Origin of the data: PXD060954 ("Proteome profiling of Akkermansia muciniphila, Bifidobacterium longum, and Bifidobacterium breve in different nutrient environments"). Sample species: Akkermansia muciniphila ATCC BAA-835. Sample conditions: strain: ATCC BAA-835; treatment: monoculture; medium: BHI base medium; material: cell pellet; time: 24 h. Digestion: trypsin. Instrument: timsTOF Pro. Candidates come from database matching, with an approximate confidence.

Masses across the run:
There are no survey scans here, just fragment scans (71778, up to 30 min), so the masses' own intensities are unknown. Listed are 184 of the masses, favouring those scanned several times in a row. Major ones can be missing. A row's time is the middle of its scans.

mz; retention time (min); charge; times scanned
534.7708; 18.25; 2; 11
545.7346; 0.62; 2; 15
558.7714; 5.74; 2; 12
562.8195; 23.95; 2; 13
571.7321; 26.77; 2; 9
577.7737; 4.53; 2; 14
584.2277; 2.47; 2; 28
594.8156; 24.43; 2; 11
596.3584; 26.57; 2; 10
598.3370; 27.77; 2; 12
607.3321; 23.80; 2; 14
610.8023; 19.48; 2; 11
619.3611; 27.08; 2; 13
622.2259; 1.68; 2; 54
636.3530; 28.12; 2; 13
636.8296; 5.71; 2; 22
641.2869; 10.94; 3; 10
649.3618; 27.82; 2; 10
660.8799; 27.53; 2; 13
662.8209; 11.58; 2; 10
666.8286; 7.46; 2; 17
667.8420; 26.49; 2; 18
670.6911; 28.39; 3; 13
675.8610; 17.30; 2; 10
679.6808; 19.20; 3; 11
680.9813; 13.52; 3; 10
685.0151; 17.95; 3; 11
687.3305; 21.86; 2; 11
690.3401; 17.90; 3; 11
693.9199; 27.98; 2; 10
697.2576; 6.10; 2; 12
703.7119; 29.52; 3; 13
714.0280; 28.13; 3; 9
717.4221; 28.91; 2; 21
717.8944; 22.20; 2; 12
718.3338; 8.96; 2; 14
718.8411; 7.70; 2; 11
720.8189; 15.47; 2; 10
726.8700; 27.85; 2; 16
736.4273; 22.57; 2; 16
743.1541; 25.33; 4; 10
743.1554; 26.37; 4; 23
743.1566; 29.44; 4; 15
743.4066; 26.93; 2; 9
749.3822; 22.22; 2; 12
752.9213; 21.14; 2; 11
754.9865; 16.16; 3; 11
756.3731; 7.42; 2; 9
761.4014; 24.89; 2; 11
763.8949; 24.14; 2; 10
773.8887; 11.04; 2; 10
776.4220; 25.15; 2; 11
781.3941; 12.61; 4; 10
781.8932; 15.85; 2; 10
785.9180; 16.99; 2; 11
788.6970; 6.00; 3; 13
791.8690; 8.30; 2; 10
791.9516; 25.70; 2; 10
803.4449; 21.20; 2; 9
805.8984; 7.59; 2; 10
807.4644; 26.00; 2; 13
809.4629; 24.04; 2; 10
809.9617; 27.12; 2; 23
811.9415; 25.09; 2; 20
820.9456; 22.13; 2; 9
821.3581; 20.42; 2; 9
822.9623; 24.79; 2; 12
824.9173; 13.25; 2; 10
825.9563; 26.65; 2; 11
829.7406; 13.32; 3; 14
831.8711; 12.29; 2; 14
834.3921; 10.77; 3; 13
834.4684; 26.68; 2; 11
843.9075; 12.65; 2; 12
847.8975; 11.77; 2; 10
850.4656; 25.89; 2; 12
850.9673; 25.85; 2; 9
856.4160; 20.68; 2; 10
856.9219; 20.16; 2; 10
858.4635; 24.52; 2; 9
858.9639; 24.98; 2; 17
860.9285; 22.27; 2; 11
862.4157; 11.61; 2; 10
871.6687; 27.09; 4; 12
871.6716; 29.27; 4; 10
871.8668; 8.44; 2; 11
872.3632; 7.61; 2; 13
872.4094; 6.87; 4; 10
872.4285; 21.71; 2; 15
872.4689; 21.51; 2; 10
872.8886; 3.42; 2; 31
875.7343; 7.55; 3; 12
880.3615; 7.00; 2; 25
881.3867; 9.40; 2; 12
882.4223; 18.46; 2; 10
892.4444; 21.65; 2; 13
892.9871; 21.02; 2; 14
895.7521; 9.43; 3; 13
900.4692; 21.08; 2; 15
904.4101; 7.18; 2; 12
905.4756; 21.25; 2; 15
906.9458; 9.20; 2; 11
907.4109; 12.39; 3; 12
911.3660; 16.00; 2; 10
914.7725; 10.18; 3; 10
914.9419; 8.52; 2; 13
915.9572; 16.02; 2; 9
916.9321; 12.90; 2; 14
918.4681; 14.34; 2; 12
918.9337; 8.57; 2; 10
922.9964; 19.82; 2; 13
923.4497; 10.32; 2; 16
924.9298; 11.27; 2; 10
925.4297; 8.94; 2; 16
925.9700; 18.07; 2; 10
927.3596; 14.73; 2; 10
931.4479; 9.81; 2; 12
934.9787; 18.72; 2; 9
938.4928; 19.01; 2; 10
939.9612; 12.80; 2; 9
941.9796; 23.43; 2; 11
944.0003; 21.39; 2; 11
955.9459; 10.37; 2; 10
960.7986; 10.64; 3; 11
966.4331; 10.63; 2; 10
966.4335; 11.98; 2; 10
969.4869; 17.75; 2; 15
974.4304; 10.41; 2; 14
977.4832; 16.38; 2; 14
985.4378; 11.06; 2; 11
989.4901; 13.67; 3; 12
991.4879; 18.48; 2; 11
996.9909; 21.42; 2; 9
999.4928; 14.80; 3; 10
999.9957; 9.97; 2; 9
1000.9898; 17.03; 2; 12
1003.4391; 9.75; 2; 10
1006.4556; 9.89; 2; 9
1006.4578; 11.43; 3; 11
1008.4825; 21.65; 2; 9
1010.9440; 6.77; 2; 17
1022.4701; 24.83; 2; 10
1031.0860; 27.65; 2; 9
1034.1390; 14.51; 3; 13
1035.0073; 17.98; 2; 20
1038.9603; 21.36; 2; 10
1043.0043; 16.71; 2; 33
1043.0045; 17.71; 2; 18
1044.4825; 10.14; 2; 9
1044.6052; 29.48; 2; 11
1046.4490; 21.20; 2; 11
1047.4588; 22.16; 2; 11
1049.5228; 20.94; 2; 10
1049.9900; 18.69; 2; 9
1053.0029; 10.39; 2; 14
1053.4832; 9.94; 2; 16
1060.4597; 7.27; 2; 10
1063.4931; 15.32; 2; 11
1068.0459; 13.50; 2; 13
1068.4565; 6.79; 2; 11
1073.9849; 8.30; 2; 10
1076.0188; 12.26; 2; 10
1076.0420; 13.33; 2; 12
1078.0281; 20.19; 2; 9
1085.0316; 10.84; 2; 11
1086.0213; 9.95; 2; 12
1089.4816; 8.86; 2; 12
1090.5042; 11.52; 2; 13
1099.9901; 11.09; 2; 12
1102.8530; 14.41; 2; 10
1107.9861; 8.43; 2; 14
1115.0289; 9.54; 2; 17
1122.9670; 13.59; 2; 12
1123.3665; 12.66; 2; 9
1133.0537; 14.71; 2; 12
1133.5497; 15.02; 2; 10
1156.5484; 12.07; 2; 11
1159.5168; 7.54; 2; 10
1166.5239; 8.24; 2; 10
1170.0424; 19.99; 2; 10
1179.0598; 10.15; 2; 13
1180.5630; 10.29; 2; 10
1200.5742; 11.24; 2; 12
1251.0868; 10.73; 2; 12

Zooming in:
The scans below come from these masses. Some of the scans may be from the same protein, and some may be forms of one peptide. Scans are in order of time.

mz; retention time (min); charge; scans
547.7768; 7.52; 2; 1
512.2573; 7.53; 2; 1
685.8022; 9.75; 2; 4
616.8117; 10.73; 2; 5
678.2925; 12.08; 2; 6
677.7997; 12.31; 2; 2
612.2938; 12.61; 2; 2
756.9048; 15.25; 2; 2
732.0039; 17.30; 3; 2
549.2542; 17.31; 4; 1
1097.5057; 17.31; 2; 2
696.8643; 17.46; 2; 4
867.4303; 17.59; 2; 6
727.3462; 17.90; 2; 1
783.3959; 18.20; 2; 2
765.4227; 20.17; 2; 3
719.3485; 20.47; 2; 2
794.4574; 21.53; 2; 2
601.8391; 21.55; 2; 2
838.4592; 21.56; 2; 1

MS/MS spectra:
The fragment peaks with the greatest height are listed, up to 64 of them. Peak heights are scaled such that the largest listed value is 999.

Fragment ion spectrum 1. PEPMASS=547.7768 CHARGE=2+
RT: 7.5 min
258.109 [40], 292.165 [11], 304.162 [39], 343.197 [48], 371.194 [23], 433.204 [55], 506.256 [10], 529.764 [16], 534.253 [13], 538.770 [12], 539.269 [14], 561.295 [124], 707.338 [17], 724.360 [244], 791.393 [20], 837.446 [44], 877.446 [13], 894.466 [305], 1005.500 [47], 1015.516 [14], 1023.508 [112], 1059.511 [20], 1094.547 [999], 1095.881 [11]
What each peak is:
| m/z | ion |
|---|---|
| 258.109 | b3 |
| 292.165 | internal YK |
| 304.162 | y2 |
| 343.197 | a4 |
| 371.194 | b4 |
| 433.204 | y3 |
| 534.253 | b5 |
| 538.770 | p-H2O²⁺ |
| 539.269 | p-NH3²⁺ |
| 561.295 | y4 |
| 707.338 | y5-NH3 |
| 724.360 | y5 |
| 791.393 | b7 |
| 837.446 | y6 |
| 877.446 | y7-NH3 |
| 894.466 | y7 |
| 1005.500 | y8-H2O |
| 1023.508 | y8 |
| 1094.547 | p |
Shortlist: {"AEGLYKEER": "99%"}
From: 2-amino-3-ketobutyrate coenzyme A ligase (kbl, B2ULD3)

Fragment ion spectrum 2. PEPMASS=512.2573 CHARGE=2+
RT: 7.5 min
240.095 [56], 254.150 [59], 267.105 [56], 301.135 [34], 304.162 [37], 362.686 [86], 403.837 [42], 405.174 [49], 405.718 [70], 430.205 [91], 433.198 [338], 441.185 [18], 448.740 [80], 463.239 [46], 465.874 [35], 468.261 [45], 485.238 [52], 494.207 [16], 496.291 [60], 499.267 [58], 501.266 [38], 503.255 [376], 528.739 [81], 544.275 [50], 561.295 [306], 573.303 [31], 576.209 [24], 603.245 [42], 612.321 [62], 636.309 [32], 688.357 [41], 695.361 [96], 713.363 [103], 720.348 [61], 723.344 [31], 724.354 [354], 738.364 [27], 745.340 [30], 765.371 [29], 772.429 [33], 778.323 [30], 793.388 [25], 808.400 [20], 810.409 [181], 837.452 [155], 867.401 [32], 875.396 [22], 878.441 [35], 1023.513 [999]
Against scan 1, this peptide measures about 71.04 Da lighter. The peaks in common include that scan's y2, y3, y4, y5 and y6. Shifted by that mass: scan 1's b7 to 720.348 (b6 here).
What each peak is:
| m/z | ion |
|---|---|
| 304.162 | y2 |
| 362.686 | y5²⁺ |
| 433.198 | y3 |
| 503.255 | p-H2O²⁺ |
| 544.275 | y4-NH3 |
| 561.295 | y4 |
| 573.303 | b5-H2O |
| 720.348 | b6 |
| 724.354 | y5 |
| 837.452 | y6 |
Shortlist: {"EGLYKEER": "99%"}
From: 2-amino-3-ketobutyrate coenzyme A ligase (kbl, B2ULD3)

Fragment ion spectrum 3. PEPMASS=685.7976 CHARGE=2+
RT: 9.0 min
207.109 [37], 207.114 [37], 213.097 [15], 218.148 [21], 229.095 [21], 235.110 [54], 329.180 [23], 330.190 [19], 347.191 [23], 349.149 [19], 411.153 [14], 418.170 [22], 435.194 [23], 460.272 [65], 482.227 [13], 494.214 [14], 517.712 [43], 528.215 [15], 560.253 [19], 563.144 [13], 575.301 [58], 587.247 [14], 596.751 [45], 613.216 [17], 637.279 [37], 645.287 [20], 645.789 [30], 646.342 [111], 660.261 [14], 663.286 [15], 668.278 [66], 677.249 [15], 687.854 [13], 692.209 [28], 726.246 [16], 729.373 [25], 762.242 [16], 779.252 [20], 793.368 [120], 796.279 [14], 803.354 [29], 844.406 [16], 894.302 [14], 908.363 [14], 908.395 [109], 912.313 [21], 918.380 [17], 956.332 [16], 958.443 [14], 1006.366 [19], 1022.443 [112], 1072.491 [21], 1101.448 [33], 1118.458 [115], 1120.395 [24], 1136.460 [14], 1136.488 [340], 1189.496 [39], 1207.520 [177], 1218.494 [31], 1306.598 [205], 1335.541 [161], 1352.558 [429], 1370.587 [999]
What each peak is:
| m/z | ion |
|---|---|
| 207.114 | a2 |
| 218.148 | y2 |
| 235.110 | b2 |
| 329.180 | y3-H2O |
| 347.191 | y3 |
| 349.149 | b3 |
| 460.272 | y4 |
| 575.301 | y5 |
| 646.342 | y6 |
| 729.373 | y7-CH4SO |
| 779.252 | b7-NH3 |
| 793.368 | y7 |
| 796.279 | b7 |
| 844.406 | y8-CH4SO |
| 894.302 | b8-NH3 |
| 908.395 | y8 |
| 958.443 | y9-CH4SO |
| 1022.443 | y9 |
| 1072.491 | y10-CH4SO |
| 1118.458 | y10-H2O |
| 1136.488 | y10 |
| 1189.496 | y11-H2O |
| 1207.520 | y11 |
| 1370.587 | p |
Shortlist: {"YANNDM[Oxidation]ADLEAK": "99%"}
From: 2-amino-3-ketobutyrate coenzyme A ligase (kbl, B2ULD3)

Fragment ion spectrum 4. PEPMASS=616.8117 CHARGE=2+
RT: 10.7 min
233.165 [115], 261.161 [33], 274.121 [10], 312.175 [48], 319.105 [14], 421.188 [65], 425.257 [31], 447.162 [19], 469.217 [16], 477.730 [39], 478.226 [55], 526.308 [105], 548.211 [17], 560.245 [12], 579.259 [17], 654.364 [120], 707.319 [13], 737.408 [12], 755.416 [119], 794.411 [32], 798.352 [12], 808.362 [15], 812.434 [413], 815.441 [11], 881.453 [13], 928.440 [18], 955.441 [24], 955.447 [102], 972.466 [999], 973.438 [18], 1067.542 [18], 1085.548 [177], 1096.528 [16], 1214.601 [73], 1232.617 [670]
What each peak is:
| m/z | ion |
|---|---|
| 233.165 | a2 |
| 261.161 | b2 |
| 274.121 | internal IC[Carbamidomethyl] |
| 312.175 | y2 |
| 319.105 | internal C[Carbamidomethyl]GT |
| 421.188 | b3 |
| 425.257 | y3 |
| 447.162 | internal C[Carbamidomethyl]GTQ |
| 477.730 | y8-H2O²⁺ |
| 478.226 | y8-NH3²⁺ |
| 526.308 | y4 |
| 579.259 | b5 |
| 654.364 | y5 |
| 707.319 | b6 |
| 737.408 | y6-H2O |
| 755.416 | y6 |
| 808.362 | b7 |
| 812.434 | y7 |
| 955.441 | y8-NH3 |
| 972.466 | y8 |
| 1067.542 | y9-H2O |
| 1085.548 | y9 |
| 1232.617 | p |
Shortlist: {"FIC[Carbamidomethyl]GTQTLHR": "99%"}
From: 2-amino-3-ketobutyrate coenzyme A ligase (kbl, B2ULD3)

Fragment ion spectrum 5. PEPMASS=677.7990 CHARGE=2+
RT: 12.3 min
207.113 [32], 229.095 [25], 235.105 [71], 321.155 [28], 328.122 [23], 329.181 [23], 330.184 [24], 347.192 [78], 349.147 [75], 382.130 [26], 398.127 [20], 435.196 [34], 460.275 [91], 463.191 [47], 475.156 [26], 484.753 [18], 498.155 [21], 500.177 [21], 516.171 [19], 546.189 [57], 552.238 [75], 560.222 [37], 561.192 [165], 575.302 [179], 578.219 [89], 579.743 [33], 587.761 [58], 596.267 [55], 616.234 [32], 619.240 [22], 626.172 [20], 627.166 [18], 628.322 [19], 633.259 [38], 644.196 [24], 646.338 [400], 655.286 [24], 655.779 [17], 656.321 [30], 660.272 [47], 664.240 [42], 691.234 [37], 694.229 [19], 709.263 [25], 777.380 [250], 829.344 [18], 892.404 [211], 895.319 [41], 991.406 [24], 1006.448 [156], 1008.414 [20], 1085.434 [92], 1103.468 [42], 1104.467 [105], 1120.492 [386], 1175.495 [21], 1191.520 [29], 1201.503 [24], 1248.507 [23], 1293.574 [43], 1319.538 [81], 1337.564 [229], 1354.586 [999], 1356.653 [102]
Against scan 3, the neutral mass is about 16.00 Da lighter. The peaks in common include that scan's b2, b3, y3, y4, y5 and y6. Moved by the same mass: scan 3's y7 to 777.380, y8 to 892.404, y9 to 1006.448, y10 to 1120.492, y11 to 1191.520.
What each peak is:
| m/z | ion |
|---|---|
| 207.113 | a2 |
| 235.105 | b2 |
| 321.155 | a3 |
| 329.181 | y3-H2O |
| 347.192 | y3 |
| 349.147 | b3 |
| 435.196 | a4 |
| 460.275 | y4 |
| 463.191 | b4 |
| 475.156 | internal NNDM |
| 552.238 | y10-NH3²⁺ |
| 561.192 | b5-NH3 |
| 575.302 | y5 |
| 578.219 | b5 |
| 587.761 | y11-NH3²⁺ |
| 596.267 | y11²⁺ |
| 628.322 | y6-H2O |
| 646.338 | y6 |
| 709.263 | b6 |
| 777.380 | y7 |
| 892.404 | y8 |
| 895.319 | b8 |
| 1006.448 | y9 |
| 1008.414 | b9 |
| 1103.468 | y10-NH3 |
| 1120.492 | y10 |
| 1191.520 | y11 |
| 1354.586 | p |
Shortlist: {"YANNDMADLEAK": "99%"}
From: 2-amino-3-ketobutyrate coenzyme A ligase (kbl, B2ULD3)

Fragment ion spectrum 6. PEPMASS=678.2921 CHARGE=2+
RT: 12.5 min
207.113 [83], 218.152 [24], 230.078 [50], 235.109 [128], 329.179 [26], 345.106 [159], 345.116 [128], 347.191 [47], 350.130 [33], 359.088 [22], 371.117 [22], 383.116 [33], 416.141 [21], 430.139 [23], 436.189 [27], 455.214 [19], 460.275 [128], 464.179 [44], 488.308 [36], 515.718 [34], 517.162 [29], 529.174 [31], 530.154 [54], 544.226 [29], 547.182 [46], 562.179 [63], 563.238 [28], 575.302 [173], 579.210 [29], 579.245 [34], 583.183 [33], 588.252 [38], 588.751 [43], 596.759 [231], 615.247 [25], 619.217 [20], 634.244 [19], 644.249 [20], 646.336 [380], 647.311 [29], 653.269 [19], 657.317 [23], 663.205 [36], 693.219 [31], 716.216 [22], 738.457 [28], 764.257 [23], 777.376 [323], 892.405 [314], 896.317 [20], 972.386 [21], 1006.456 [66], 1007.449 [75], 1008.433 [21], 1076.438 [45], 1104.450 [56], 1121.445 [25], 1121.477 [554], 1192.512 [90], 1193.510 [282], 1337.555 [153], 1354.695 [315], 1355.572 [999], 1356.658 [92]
Relative to scan 5, this peptide measures about 0.99 Da heavier. Recurring here: scan 5's b2, y3, y4, y5, y6, y7, y8 and y9. Moved by the same mass: scan 5's b3 to 350.130, b4 to 464.179, b5 to 579.210, b8 to 896.317, y10 to 1121.477.
What each peak is:
| m/z | ion |
|---|---|
| 207.113 | a2 |
| 218.152 | y2 |
| 230.078 | internal N[Deamidated]N |
| 235.109 | b2 |
| 329.179 | y3-H2O |
| 345.106 | internal N[Deamidated]ND |
| 347.191 | y3 |
| 350.130 | b3 |
| 416.141 | internal AN[Deamidated]ND |
| 460.275 | y4 |
| 464.179 | b4 |
| 562.179 | b5-NH3 |
| 575.302 | y5 |
| 579.210 | b5 |
| 588.252 | y11-NH3²⁺ |
| 588.751 | y11-NH3²⁺ iso1 |
| 596.759 | y11²⁺ |
| 646.336 | y6 |
| 693.219 | b6-NH3 |
| 764.257 | b7-NH3 |
| 777.376 | y7 |
| 892.405 | y8 |
| 896.317 | b8 |
| 1006.456 | y9 |
| 1104.450 | y10-NH3 |
| 1121.477 | y10 |
| 1192.512 | y11 |
| 1355.572 | p |
Shortlist: {"YAN[Deamidated]NDMADLEAK": "90%", "YANN[Deamidated]DMADLEAK": "10%"}
The fragments leave the site open.
From: 2-amino-3-ketobutyrate coenzyme A ligase (kbl, B2ULD3)

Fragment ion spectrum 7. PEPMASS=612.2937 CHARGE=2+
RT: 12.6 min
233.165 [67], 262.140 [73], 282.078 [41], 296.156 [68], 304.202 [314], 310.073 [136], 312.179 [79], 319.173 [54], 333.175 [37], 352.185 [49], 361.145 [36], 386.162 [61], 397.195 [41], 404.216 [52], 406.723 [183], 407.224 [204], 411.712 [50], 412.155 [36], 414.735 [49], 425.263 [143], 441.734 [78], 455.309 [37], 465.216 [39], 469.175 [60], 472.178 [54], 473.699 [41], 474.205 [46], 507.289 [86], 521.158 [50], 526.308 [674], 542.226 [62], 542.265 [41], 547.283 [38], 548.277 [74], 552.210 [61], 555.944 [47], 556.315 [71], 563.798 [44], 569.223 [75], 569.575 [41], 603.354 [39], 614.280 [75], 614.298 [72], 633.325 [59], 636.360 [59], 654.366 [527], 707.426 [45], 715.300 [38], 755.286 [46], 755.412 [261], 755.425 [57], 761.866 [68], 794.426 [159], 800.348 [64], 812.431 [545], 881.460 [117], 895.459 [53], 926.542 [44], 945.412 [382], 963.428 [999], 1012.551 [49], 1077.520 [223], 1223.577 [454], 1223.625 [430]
Compared with scan 4, the neutral mass is about 9.04 Da lighter. The peaks in common include that scan's y2, y3, y4, y5, y6 and y7. Moved by the same mass: that scan's b3 to 412.155, y8 to 963.428.
What each peak is:
| m/z | ion |
|---|---|
| 233.165 | a2 |
| 310.073 | internal C[Trioxidation]GT |
| 312.179 | y2 |
| 319.173 | y5-NH3²⁺ |
| 406.723 | y7²⁺ |
| 412.155 | b3 |
| 425.263 | y3 |
| 469.175 | b4 |
| 473.699 | y8-NH3²⁺ |
| 474.205 | y8-NH3²⁺ iso1 |
| 526.308 | y4 |
| 552.210 | b5-H2O |
| 636.360 | y5-H2O |
| 654.366 | y5 |
| 755.412 | y6 |
| 794.426 | y7-H2O |
| 812.431 | y7 |
| 945.412 | y8-H2O |
| 963.428 | y8 |
| 1223.577 | p |
Shortlist: {"FIC[Trioxidation]GTQTLHR": "90%"}
From: 2-amino-3-ketobutyrate coenzyme A ligase (kbl, B2ULD3)

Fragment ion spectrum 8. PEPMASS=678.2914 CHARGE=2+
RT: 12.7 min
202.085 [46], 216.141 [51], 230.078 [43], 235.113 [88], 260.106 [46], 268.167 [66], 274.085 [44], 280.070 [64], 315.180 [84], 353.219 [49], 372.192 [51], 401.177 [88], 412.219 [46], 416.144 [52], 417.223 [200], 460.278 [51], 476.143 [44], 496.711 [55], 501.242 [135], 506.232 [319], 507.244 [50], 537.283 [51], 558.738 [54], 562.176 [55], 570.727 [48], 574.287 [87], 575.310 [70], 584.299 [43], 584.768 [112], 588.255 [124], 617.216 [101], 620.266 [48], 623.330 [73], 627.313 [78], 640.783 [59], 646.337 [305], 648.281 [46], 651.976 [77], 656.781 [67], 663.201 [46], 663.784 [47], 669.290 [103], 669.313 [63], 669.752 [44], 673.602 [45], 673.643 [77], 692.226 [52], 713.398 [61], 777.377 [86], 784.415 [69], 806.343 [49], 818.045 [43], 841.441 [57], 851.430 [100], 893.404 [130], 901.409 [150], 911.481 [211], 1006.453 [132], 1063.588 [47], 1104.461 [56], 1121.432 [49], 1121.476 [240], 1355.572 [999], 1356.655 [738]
Same precursor as scan 6 and at about the same time. Shared peaks include that scan's y4, y5, y6, y7, y9 and y10.
What each peak is:
| m/z | ion |
|---|---|
| 460.278 | y4 |
| 562.176 | b5-NH3 |
| 575.310 | y5 |
| 588.255 | y11-NH3²⁺ |
| 646.337 | y6 |
| 669.290 | p-H2O²⁺ |
| 692.226 | b6-H2O |
| 777.377 | y7 |
| 1006.453 | y9 |
| 1104.461 | y10-NH3 |
| 1121.476 | y10 |
| 1355.572 | p |
Shortlist: {"YAN[Deamidated]NDMADLEAK": "98%"}
From: 2-amino-3-ketobutyrate coenzyme A ligase (kbl, B2ULD3)

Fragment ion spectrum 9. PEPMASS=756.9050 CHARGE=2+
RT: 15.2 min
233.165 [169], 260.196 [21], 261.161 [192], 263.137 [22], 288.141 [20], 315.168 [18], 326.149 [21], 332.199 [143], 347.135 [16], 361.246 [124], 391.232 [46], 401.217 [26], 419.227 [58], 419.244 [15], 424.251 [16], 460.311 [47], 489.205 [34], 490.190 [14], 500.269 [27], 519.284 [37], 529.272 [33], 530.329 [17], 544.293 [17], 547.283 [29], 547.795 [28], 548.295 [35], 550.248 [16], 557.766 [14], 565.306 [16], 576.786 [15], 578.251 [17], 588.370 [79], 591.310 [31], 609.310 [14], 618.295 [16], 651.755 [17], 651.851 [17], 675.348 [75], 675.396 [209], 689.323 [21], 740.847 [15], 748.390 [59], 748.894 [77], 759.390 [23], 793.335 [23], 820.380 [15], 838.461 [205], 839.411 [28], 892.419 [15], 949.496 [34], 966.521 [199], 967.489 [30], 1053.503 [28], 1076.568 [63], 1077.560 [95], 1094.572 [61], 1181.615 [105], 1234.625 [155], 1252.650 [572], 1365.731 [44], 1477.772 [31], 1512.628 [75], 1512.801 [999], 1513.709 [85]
What each peak is:
| m/z | ion |
|---|---|
| 233.165 | a2 |
| 260.196 | y2 |
| 261.161 | b2 |
| 315.168 | internal SQV |
| 332.199 | b3 |
| 361.246 | y3 |
| 391.232 | a4 |
| 401.217 | b4-H2O |
| 419.227 | b4 |
| 460.311 | y4 |
| 529.272 | b5-H2O |
| 547.283 | b5 |
| 547.795 | y9²⁺ |
| 548.295 | y9²⁺ iso1 |
| 588.370 | y5 |
| 591.310 | y10²⁺ |
| 675.348 | b6 |
| 675.396 | y6 |
| 748.390 | p-NH3²⁺ |
| 748.894 | p-NH3²⁺ iso1 |
| 838.461 | y7 |
| 949.496 | y8-NH3 |
| 966.521 | y8 |
| 1053.503 | b9 |
| 1076.568 | y9-H2O |
| 1077.560 | y9-NH3 |
| 1094.572 | y9 |
| 1181.615 | y10 |
| 1234.625 | y11-H2O |
| 1252.650 | y11 |
| 1365.731 | y12 |
| 1512.801 | p |
Shortlist: {"FIASQQYSQVTLK": "99%"}
From: 2-amino-3-ketobutyrate coenzyme A ligase (kbl, B2ULD3)

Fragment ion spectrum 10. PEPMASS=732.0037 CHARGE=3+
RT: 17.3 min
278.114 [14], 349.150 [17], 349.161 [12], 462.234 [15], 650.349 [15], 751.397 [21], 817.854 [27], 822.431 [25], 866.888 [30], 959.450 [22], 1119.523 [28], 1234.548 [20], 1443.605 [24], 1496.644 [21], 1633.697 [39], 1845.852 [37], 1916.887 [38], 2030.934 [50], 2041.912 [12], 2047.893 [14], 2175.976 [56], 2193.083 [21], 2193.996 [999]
What each peak is:
| m/z | ion |
|---|---|
| 278.114 | b2 |
| 349.150 | b3 |
| 462.234 | b4 |
| 650.349 | y6 |
| 751.397 | y7 |
| 822.431 | y8 |
| 866.888 | y15²⁺ |
| 1119.523 | y10 |
| 1234.548 | y11 |
| 1443.605 | b12 |
| 1496.644 | y13 |
| 1633.697 | y14 |
| 1845.852 | y16 |
| 1916.887 | y17 |
| 2030.934 | y18 |
| 2047.893 | b18 |
| 2193.996 | p |
Shortlist: {"YNAIVHFDDC[Carbamidomethyl]HATGFLGEK": "99%"}
From: 2-amino-3-ketobutyrate coenzyme A ligase (kbl, B2ULD3)

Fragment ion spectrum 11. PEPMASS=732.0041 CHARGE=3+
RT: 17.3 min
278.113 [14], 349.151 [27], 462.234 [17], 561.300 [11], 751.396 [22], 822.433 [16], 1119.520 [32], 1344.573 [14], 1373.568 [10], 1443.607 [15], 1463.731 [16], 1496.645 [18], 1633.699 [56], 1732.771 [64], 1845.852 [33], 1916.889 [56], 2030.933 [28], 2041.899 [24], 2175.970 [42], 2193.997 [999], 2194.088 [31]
Same precursor as scan 10 and at about the same time. Recurring here: scan 10's y7, y8, y10, y13, y14, y16, y17 and y18.
What each peak is:
| m/z | ion |
|---|---|
| 278.113 | b2 |
| 349.151 | b3 |
| 462.234 | b4 |
| 561.300 | b5 |
| 751.396 | y7 |
| 822.433 | y8 |
| 1119.520 | y10 |
| 1443.607 | b12 |
| 1496.645 | y13 |
| 1633.699 | y14 |
| 1732.771 | y15 |
| 1845.852 | y16 |
| 1916.889 | y17 |
| 2030.933 | y18 |
| 2193.997 | p |
Shortlist: {"YNAIVHFDDC[Carbamidomethyl]HATGFLGEK": "99%"}
From: 2-amino-3-ketobutyrate coenzyme A ligase (kbl, B2ULD3)

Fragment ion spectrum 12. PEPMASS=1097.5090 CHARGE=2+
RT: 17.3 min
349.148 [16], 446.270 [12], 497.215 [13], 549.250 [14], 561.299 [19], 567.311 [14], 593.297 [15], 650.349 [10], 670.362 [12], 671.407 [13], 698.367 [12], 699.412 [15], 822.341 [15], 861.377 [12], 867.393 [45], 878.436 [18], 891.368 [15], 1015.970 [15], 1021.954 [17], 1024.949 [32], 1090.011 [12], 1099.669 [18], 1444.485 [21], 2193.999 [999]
What each peak is:
| m/z | ion |
|---|---|
| 349.148 | b3 |
| 561.299 | b5 |
| 650.349 | y6 |
| 670.362 | a6 |
| 698.367 | b6 |
| 1015.970 | y18²⁺ |
| 2193.999 | p |
Shortlist: {"YNAIVHFDDC[Carbamidomethyl]HATGFLGEK": "90%"}
From: 2-amino-3-ketobutyrate coenzyme A ligase (kbl, B2ULD3)

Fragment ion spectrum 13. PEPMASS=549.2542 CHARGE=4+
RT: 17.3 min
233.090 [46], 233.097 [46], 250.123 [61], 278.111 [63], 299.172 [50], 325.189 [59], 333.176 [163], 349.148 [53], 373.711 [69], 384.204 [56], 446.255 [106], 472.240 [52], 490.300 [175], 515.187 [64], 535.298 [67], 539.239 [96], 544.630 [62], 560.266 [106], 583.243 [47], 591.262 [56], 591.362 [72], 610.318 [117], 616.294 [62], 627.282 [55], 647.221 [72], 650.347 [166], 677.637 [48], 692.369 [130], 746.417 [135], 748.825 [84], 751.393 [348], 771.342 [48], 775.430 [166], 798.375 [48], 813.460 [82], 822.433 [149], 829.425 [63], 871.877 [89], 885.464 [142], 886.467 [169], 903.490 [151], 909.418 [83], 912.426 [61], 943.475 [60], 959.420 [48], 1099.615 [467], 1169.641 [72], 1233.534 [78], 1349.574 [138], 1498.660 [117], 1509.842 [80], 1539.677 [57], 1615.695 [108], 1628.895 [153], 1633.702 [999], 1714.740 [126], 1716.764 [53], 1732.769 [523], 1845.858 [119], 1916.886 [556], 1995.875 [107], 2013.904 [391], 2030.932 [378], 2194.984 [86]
The same neutral mass as scan 10, at another charge and at about the same time. The peaks in common include scan 10's b3, y6, y7, y8, y14, y16, y17 and y18.
What each peak is:
| m/z | ion |
|---|---|
| 278.111 | b2 |
| 299.172 | internal NAI |
| 333.176 | y3 |
| 349.148 | b3 |
| 384.204 | internal VHF |
| 446.255 | y4 |
| 515.187 | internal HFDD |
| 560.266 | y10²⁺ |
| 650.347 | y6 |
| 748.825 | y13²⁺ |
| 751.393 | y7 |
| 822.433 | y8 |
| 1349.574 | y12 |
| 1615.695 | y14-H2O |
| 1633.702 | y14 |
| 1732.769 | y15 |
| 1845.858 | y16 |
| 1916.886 | y17 |
| 2013.904 | y18-NH3 |
| 2030.932 | y18 |
Shortlist: {"YNAIVHFDDC[Carbamidomethyl]HATGFLGEK": "99%"}
From: 2-amino-3-ketobutyrate coenzyme A ligase (kbl, B2ULD3)

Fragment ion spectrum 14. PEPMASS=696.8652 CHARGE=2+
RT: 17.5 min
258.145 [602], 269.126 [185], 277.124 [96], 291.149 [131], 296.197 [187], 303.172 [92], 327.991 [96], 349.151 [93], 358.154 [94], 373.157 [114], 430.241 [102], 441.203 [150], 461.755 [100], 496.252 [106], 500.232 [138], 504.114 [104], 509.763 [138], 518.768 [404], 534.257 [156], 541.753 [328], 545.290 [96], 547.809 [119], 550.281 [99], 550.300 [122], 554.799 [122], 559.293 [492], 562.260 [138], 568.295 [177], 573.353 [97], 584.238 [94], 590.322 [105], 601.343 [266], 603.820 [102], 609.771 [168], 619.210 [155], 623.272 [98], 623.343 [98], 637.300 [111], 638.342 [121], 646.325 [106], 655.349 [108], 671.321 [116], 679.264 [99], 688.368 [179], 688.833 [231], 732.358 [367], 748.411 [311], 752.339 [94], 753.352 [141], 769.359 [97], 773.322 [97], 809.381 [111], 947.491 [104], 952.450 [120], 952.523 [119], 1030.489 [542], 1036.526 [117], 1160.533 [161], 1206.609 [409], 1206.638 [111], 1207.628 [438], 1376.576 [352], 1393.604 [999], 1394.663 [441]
What each peak is:
| m/z | ion |
|---|---|
| 258.145 | y3 |
| 349.151 | internal FSN |
| 509.763 | b9-H2O²⁺ |
| 518.768 | b9²⁺ |
| 559.293 | b10-H2O²⁺ |
| 568.295 | b10²⁺ |
| 573.353 | a5 |
| 601.343 | b5 |
| 603.820 | b11²⁺ |
| 748.411 | b6 |
| 1036.526 | b9 |
| 1206.638 | b11 |
Shortlist: {"ARPYLFSNSVAPA": "40%", "another sequence or form": "60%"}
From: 2-amino-3-ketobutyrate coenzyme A ligase (kbl, B2ULD3), if the peptide is right

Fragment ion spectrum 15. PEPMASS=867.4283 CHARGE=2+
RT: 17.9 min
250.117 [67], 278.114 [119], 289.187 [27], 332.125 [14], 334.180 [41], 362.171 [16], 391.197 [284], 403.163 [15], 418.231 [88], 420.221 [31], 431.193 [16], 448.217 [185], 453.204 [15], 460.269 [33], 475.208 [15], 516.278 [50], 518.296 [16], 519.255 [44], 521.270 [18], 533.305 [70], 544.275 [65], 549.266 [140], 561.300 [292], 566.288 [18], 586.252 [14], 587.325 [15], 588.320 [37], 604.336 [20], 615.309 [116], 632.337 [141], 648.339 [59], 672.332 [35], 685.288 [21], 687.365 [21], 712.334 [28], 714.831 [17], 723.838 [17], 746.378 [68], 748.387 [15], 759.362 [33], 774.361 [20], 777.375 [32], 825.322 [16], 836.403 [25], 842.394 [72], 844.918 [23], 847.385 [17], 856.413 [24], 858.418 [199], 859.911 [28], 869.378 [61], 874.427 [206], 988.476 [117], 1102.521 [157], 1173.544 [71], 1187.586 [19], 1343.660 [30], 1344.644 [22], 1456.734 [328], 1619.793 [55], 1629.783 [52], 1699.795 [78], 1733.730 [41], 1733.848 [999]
What each peak is:
| m/z | ion |
|---|---|
| 250.117 | a2 |
| 278.114 | b2 |
| 289.187 | y3 |
| 332.125 | internal MEA |
| 391.197 | b3 |
| 403.163 | internal MEAA |
| 418.231 | y4 |
| 420.221 | a4 |
| 431.193 | b4-NH3 |
| 448.217 | b4 |
| 533.305 | a5 |
| 544.275 | b5-NH3 |
| 549.266 | y5 |
| 561.300 | b5 |
| 586.252 | internal PEVME |
| 615.309 | b6-NH3 |
| 632.337 | b6 |
| 648.339 | y6 |
| 672.332 | y13²⁺ |
| 746.378 | b7 |
| 759.362 | y7-H2O |
| 777.375 | y7 |
| 856.413 | y8-H2O |
| 858.418 | p-H2O²⁺ |
| 874.427 | y8 |
| 988.476 | y9 |
| 1102.521 | y10 |
| 1173.544 | y11 |
| 1343.660 | y13 |
| 1456.734 | y14 |
| 1619.793 | y15 |
| 1733.848 | p |
Shortlist: {"NYLGLANNPEVMEAAK": "99%"}
From: 2-amino-3-ketobutyrate coenzyme A ligase (kbl, B2ULD3)

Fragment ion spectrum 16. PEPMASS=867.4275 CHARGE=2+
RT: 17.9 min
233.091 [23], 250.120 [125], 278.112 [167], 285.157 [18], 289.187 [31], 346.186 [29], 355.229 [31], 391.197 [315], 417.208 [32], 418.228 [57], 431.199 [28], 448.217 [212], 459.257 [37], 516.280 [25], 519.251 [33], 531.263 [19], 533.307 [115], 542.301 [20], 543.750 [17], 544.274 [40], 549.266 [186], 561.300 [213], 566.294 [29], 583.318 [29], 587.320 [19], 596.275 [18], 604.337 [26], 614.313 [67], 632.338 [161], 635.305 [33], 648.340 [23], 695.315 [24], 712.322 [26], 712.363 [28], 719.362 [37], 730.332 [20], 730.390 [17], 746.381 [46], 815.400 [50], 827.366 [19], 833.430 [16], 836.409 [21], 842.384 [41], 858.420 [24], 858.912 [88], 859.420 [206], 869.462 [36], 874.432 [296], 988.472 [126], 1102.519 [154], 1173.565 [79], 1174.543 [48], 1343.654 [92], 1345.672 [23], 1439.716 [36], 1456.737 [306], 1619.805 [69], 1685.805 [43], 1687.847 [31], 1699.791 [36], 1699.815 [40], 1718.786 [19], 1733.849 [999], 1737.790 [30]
The same precursor as scan 15 and at about the same time. The peaks in common include scan 15's y5, y6, y8, y9, y10, y13, y14 and y15.
What each peak is:
| m/z | ion |
|---|---|
| 250.120 | a2 |
| 278.112 | b2 |
| 289.187 | y3 |
| 391.197 | b3 |
| 418.228 | y4 |
| 448.217 | b4 |
| 531.263 | y5-H2O |
| 533.307 | a5 |
| 544.274 | b5-NH3 |
| 549.266 | y5 |
| 561.300 | b5 |
| 632.338 | b6 |
| 635.305 | y12-NH3²⁺ |
| 648.340 | y6 |
| 746.381 | b7 |
| 858.420 | p-H2O²⁺ |
| 858.912 | p-NH3²⁺ |
| 874.432 | y8 |
| 988.472 | y9 |
| 1102.519 | y10 |
| 1343.654 | y13 |
| 1439.716 | y14-NH3 |
| 1456.737 | y14 |
| 1619.805 | y15 |
| 1733.849 | p |
Shortlist: {"NYLGLANNPEVMEAAK": "99%"}
From: 2-amino-3-ketobutyrate coenzyme A ligase (kbl, B2ULD3)

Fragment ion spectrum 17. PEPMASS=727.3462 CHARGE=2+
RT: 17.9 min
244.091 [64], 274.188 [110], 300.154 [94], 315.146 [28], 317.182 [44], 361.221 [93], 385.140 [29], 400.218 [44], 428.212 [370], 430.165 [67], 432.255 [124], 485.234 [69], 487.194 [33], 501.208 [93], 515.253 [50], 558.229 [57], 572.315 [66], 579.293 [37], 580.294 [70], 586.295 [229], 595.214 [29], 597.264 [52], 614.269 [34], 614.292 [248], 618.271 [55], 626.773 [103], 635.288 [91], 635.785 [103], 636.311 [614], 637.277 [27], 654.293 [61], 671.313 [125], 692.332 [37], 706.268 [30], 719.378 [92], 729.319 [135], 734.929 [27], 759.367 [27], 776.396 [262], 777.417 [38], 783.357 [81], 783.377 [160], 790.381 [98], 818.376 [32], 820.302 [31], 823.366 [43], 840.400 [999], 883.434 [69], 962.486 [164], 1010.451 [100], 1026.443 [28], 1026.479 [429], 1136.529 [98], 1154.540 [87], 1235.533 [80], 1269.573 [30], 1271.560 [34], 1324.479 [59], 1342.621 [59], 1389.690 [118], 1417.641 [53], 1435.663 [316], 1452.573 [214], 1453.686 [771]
What each peak is:
| m/z | ion |
|---|---|
| 244.091 | internal DQ |
| 274.188 | y2 |
| 300.154 | b3 |
| 315.146 | internal QW |
| 361.221 | y3 |
| 400.218 | a4 |
| 428.212 | b4 |
| 432.255 | y4 |
| 487.194 | internal DQWG |
| 572.315 | y6-CH4SO |
| 579.293 | y5 |
| 586.295 | a5 |
| 597.264 | b5-NH3 |
| 614.292 | b5 |
| 626.773 | y11-NH3²⁺ |
| 635.288 | y11²⁺ |
| 635.785 | y11²⁺ iso1 |
| 636.311 | y6 |
| 654.293 | b6-NH3 |
| 671.313 | b6 |
| 719.378 | y7-CH4SO |
| 783.377 | y7 |
| 790.381 | a7 |
| 818.376 | b7 |
| 823.366 | y8-NH3 |
| 840.400 | y8 |
| 962.486 | y9-CH4SO |
| 1026.479 | y9 |
| 1136.529 | y10-H2O |
| 1154.540 | y10 |
| 1269.573 | y11 |
| 1453.686 | p |
Shortlist: {"AIDQWGFGM[Oxidation]ASVR": "99%"}
From: 2-amino-3-ketobutyrate coenzyme A ligase (kbl, B2ULD3)

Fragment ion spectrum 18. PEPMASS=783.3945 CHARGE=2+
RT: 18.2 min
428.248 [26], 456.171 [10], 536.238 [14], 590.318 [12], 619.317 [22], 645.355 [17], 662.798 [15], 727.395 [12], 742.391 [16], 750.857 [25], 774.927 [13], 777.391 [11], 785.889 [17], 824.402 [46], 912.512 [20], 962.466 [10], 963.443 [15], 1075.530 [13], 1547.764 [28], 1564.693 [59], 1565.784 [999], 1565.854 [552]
What each peak is:
| m/z | ion |
|---|---|
| 428.248 | b4 |
| 742.391 | b6 |
| 824.402 | y8 |
| 1565.784 | p |
Shortlist: {"KAIDQWGFGMASVR": "60%", "another sequence or form": "40%"}
From: 2-amino-3-ketobutyrate coenzyme A ligase (kbl, B2ULD3), if the peptide is right

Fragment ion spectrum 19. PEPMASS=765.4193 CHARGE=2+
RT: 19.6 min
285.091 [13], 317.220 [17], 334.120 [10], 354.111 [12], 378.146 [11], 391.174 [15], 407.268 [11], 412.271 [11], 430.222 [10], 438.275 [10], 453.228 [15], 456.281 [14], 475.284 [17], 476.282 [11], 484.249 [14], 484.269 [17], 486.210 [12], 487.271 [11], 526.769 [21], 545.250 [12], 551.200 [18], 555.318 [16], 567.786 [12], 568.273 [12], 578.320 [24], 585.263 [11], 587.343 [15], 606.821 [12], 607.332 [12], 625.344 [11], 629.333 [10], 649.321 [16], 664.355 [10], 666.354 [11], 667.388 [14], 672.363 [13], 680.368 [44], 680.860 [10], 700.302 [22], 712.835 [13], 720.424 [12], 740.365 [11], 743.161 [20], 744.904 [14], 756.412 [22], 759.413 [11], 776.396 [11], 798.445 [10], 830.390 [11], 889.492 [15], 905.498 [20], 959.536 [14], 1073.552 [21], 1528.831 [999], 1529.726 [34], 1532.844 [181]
What each peak is:
| m/z | ion |
|---|---|
| 317.220 | y3 |
| 475.284 | y5 |
| 578.320 | y11²⁺ |
| 606.821 | y12²⁺ |
| 607.332 | b6-H2O |
| 625.344 | b6 |
| 680.368 | y13²⁺ |
| 740.365 | b7 |
| 756.412 | p-H2O²⁺ |
| 905.498 | y9 |
Shortlist: {"GLFGHIDITTGTLGK": "90%"}
From: 2-amino-3-ketobutyrate coenzyme A ligase (kbl, B2ULD3)

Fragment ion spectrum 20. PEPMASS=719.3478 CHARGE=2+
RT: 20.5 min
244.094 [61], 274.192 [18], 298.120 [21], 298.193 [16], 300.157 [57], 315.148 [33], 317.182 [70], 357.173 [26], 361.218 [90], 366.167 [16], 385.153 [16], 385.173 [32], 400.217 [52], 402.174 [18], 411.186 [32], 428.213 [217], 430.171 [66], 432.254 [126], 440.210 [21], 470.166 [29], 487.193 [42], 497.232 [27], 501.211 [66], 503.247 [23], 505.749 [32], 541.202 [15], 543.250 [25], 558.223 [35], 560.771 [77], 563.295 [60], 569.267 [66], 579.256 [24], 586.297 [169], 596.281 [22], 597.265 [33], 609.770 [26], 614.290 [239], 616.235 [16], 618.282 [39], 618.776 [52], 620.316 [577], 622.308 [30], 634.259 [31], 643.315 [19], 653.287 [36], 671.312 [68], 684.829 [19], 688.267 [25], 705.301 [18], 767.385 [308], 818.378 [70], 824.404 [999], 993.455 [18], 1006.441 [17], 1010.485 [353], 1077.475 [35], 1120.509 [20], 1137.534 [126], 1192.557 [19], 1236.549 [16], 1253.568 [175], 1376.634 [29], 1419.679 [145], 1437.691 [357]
Against scan 17, this peptide measures about 16.00 Da lighter. Recurring here: scan 17's b3, b4, b5, b6, b7, y3 and y4. Moved by the same mass: scan 17's y5 to 563.295, y6 to 620.316, y7 to 767.385, y8 to 824.404, y9 to 1010.485.
What each peak is:
| m/z | ion |
|---|---|
| 244.094 | internal DQ |
| 300.157 | b3 |
| 357.173 | internal IDQ |
| 361.218 | y3 |
| 400.217 | a4 |
| 411.186 | b4-NH3 |
| 428.213 | b4 |
| 430.171 | internal DQW |
| 432.254 | y4 |
| 487.193 | internal DQWG |
| 497.232 | y9-NH3²⁺ |
| 505.749 | y9²⁺ |
| 543.250 | internal IDQW |
| 560.771 | y10-H2O²⁺ |
| 563.295 | y5 |
| 586.297 | a5 |
| 596.281 | b5-H2O |
| 597.265 | b5-NH3 |
| 614.290 | b5 |
| 618.282 | y11-H2O²⁺ |
| 618.776 | y11-NH3²⁺ |
| 620.316 | y6 |
| 643.315 | a6 |
| 671.312 | b6 |
| 767.385 | y7 |
| 818.378 | b7 |
| 824.404 | y8 |
| 993.455 | y9-NH3 |
| 1006.441 | b9 |
| 1010.485 | y9 |
| 1077.475 | b10 |
| 1236.549 | y11-NH3 |
| 1253.568 | y11 |
| 1437.691 | p |
Shortlist: {"AIDQWGFGMASVR": "99%"}
From: 2-amino-3-ketobutyrate coenzyme A ligase (kbl, B2ULD3)

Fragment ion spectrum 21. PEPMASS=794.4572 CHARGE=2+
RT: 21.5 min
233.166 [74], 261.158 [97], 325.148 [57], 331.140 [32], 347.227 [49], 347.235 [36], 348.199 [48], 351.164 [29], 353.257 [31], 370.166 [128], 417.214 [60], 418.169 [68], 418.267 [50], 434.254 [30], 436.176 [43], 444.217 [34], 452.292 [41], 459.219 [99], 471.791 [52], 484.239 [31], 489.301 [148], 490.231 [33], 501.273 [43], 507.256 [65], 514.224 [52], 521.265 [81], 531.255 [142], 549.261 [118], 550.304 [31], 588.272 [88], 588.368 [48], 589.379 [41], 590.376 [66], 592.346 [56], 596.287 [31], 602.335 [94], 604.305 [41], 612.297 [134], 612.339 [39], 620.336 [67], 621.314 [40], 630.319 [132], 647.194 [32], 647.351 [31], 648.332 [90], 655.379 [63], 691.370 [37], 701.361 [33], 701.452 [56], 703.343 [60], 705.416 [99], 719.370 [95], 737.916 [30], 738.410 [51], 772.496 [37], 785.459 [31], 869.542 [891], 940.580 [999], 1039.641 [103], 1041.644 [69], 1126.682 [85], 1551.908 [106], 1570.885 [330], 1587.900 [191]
What each peak is:
| m/z | ion |
|---|---|
| 233.166 | a2 |
| 261.158 | b2 |
| 347.227 | y3 |
| 418.267 | y4 |
| 444.217 | b4-H2O |
| 489.301 | y5 |
| 531.255 | b5-H2O |
| 549.261 | b5 |
| 588.368 | y6 |
| 620.336 | a6 |
| 630.319 | b6-H2O |
| 648.332 | b6 |
| 655.379 | y14-H2O²⁺ |
| 691.370 | a7 |
| 701.361 | b7-H2O |
| 701.452 | y7 |
| 719.370 | b7 |
| 737.916 | y15²⁺ |
| 772.496 | y8 |
| 785.459 | p-H2O²⁺ |
| 869.542 | y9 |
| 940.580 | y10 |
| 1039.641 | y11 |
| 1126.682 | y12 |
| 1587.900 | p |
Shortlist: {"LFSNSVAPAIVAASIK": "99%"}
From: 2-amino-3-ketobutyrate coenzyme A ligase (kbl, B2ULD3)

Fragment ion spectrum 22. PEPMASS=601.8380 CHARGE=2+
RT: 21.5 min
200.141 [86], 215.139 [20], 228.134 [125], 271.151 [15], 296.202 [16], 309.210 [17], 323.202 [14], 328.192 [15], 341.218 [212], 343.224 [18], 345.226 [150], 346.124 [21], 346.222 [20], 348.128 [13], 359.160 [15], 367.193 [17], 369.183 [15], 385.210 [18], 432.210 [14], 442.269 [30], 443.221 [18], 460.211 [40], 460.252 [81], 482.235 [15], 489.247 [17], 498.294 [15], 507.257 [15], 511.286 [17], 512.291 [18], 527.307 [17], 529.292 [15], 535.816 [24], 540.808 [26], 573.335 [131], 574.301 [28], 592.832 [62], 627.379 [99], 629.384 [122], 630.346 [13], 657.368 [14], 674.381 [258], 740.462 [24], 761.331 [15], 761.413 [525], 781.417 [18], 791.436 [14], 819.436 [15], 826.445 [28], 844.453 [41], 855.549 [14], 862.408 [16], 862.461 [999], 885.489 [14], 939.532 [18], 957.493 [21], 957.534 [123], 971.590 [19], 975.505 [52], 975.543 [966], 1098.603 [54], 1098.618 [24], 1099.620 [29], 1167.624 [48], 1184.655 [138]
What each peak is:
| m/z | ion |
|---|---|
| 200.141 | a2 |
| 215.139 | internal LT |
| 228.134 | b2 |
| 323.202 | b3-H2O |
| 328.192 | y3-NH3 |
| 341.218 | b3 |
| 345.226 | y3 |
| 442.269 | b4 |
| 443.221 | y4-NH3 |
| 460.252 | y4 |
| 511.286 | b5-H2O |
| 529.292 | b5 |
| 535.816 | y10-H2O²⁺ |
| 573.335 | y5 |
| 592.832 | p-H2O²⁺ |
| 630.346 | b6 |
| 674.381 | y6 |
| 761.413 | y7 |
| 844.453 | y8-H2O |
| 862.461 | y8 |
| 957.534 | y9-H2O |
| 975.543 | y9 |
Shortlist: {"NILTSTLDGLR": "99%"}
From: 2-amino-3-ketobutyrate coenzyme A ligase (kbl, B2ULD3)

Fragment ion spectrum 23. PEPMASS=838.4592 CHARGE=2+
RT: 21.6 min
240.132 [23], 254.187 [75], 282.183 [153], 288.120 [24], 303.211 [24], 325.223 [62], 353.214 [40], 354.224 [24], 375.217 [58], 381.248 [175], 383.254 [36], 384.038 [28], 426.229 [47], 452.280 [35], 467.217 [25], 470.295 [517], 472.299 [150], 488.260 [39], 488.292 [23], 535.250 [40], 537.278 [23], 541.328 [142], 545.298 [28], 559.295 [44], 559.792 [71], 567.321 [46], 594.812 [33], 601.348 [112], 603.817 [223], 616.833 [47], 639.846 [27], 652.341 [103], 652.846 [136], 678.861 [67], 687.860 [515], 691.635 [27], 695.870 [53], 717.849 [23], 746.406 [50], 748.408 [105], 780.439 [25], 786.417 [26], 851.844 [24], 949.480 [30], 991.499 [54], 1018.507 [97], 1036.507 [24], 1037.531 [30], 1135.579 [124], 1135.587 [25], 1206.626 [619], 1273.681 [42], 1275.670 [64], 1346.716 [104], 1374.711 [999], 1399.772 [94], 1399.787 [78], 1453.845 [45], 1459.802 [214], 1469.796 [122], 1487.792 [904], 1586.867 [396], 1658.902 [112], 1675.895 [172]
What each peak is:
| m/z | ion |
|---|---|
| 240.132 | internal APA |
| 282.183 | internal PAI |
| 353.214 | internal APAI |
| 381.248 | internal PAIV |
| 470.295 | y5 |
| 488.260 | b4 |
| 541.328 | y6 |
| 559.295 | b10-H2O²⁺ |
| 559.792 | b10-NH3²⁺ |
| 594.812 | b11-H2O²⁺ |
| 601.348 | b5 |
| 603.817 | b11²⁺ |
| 652.341 | b12²⁺ |
| 652.846 | b12²⁺ iso1 |
| 678.861 | b13-H2O²⁺ |
| 687.860 | b13²⁺ |
| 748.408 | b6 |
| 949.480 | b8 |
| 1018.507 | b9-H2O |
| 1036.507 | b9 |
| 1135.587 | b10 |
| 1206.626 | b11 |
| 1346.716 | a13 |
| 1374.711 | b13 |
| 1459.802 | a14 |
| 1469.796 | b14-H2O |
| 1487.792 | b14 |
| 1586.867 | b15 |
Shortlist: {"ARPYLFSNSVAPAIVA": "99%"}
From: 2-amino-3-ketobutyrate coenzyme A ligase (kbl, B2ULD3)

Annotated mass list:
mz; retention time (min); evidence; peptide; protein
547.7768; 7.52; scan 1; AEGLYKEER; kbl
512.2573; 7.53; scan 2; EGLYKEER; kbl
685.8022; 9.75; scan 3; YANNDM[Oxidation]ADLEAK; kbl
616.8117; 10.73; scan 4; FIC[Carbamidomethyl]GTQTLHR; kbl
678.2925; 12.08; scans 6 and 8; YAN[Deamidated]NDMADLEAK; kbl
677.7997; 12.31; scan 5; YANNDMADLEAK; kbl
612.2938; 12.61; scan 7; FIC[Trioxidation]GTQTLHR; kbl
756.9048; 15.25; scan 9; FIASQQYSQVTLK; kbl
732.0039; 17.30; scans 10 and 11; YNAIVHFDDC[Carbamidomethyl]HATGFLGEK; kbl
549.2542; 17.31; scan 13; YNAIVHFDDC[Carbamidomethyl]HATGFLGEK; kbl
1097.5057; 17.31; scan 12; YNAIVHFDDC[Carbamidomethyl]HATGFLGEK; kbl
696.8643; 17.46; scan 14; ARPYLFSNSVAPA (only a guess); kbl, if the peptide is right
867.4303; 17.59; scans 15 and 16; NYLGLANNPEVMEAAK; kbl
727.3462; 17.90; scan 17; AIDQWGFGM[Oxidation]ASVR; kbl
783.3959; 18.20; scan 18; KAIDQWGFGMASVR (uncertain); kbl, if the peptide is right
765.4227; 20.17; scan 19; GLFGHIDITTGTLGK; kbl
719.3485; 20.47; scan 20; AIDQWGFGMASVR; kbl
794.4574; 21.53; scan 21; LFSNSVAPAIVAASIK; kbl
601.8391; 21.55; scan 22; NILTSTLDGLR; kbl
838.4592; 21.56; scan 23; ARPYLFSNSVAPAIVA; kbl

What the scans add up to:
- Scans 1, 2, 3, 4, 5, 6, 7, 8, 9, 10, 11, 12, 13, 15, 16, 17, 19, 20, 21, 22 and 23: 12 peptides of 2-amino-3-ketobutyrate coenzyme A ligase (kbl, B2ULD3). These scans cover residues 8-40, 52-67, 69-91, 154-165, 204-222, 231-245 and 269-288 of its 399 residues. Scans 14 and 18 may belong here too.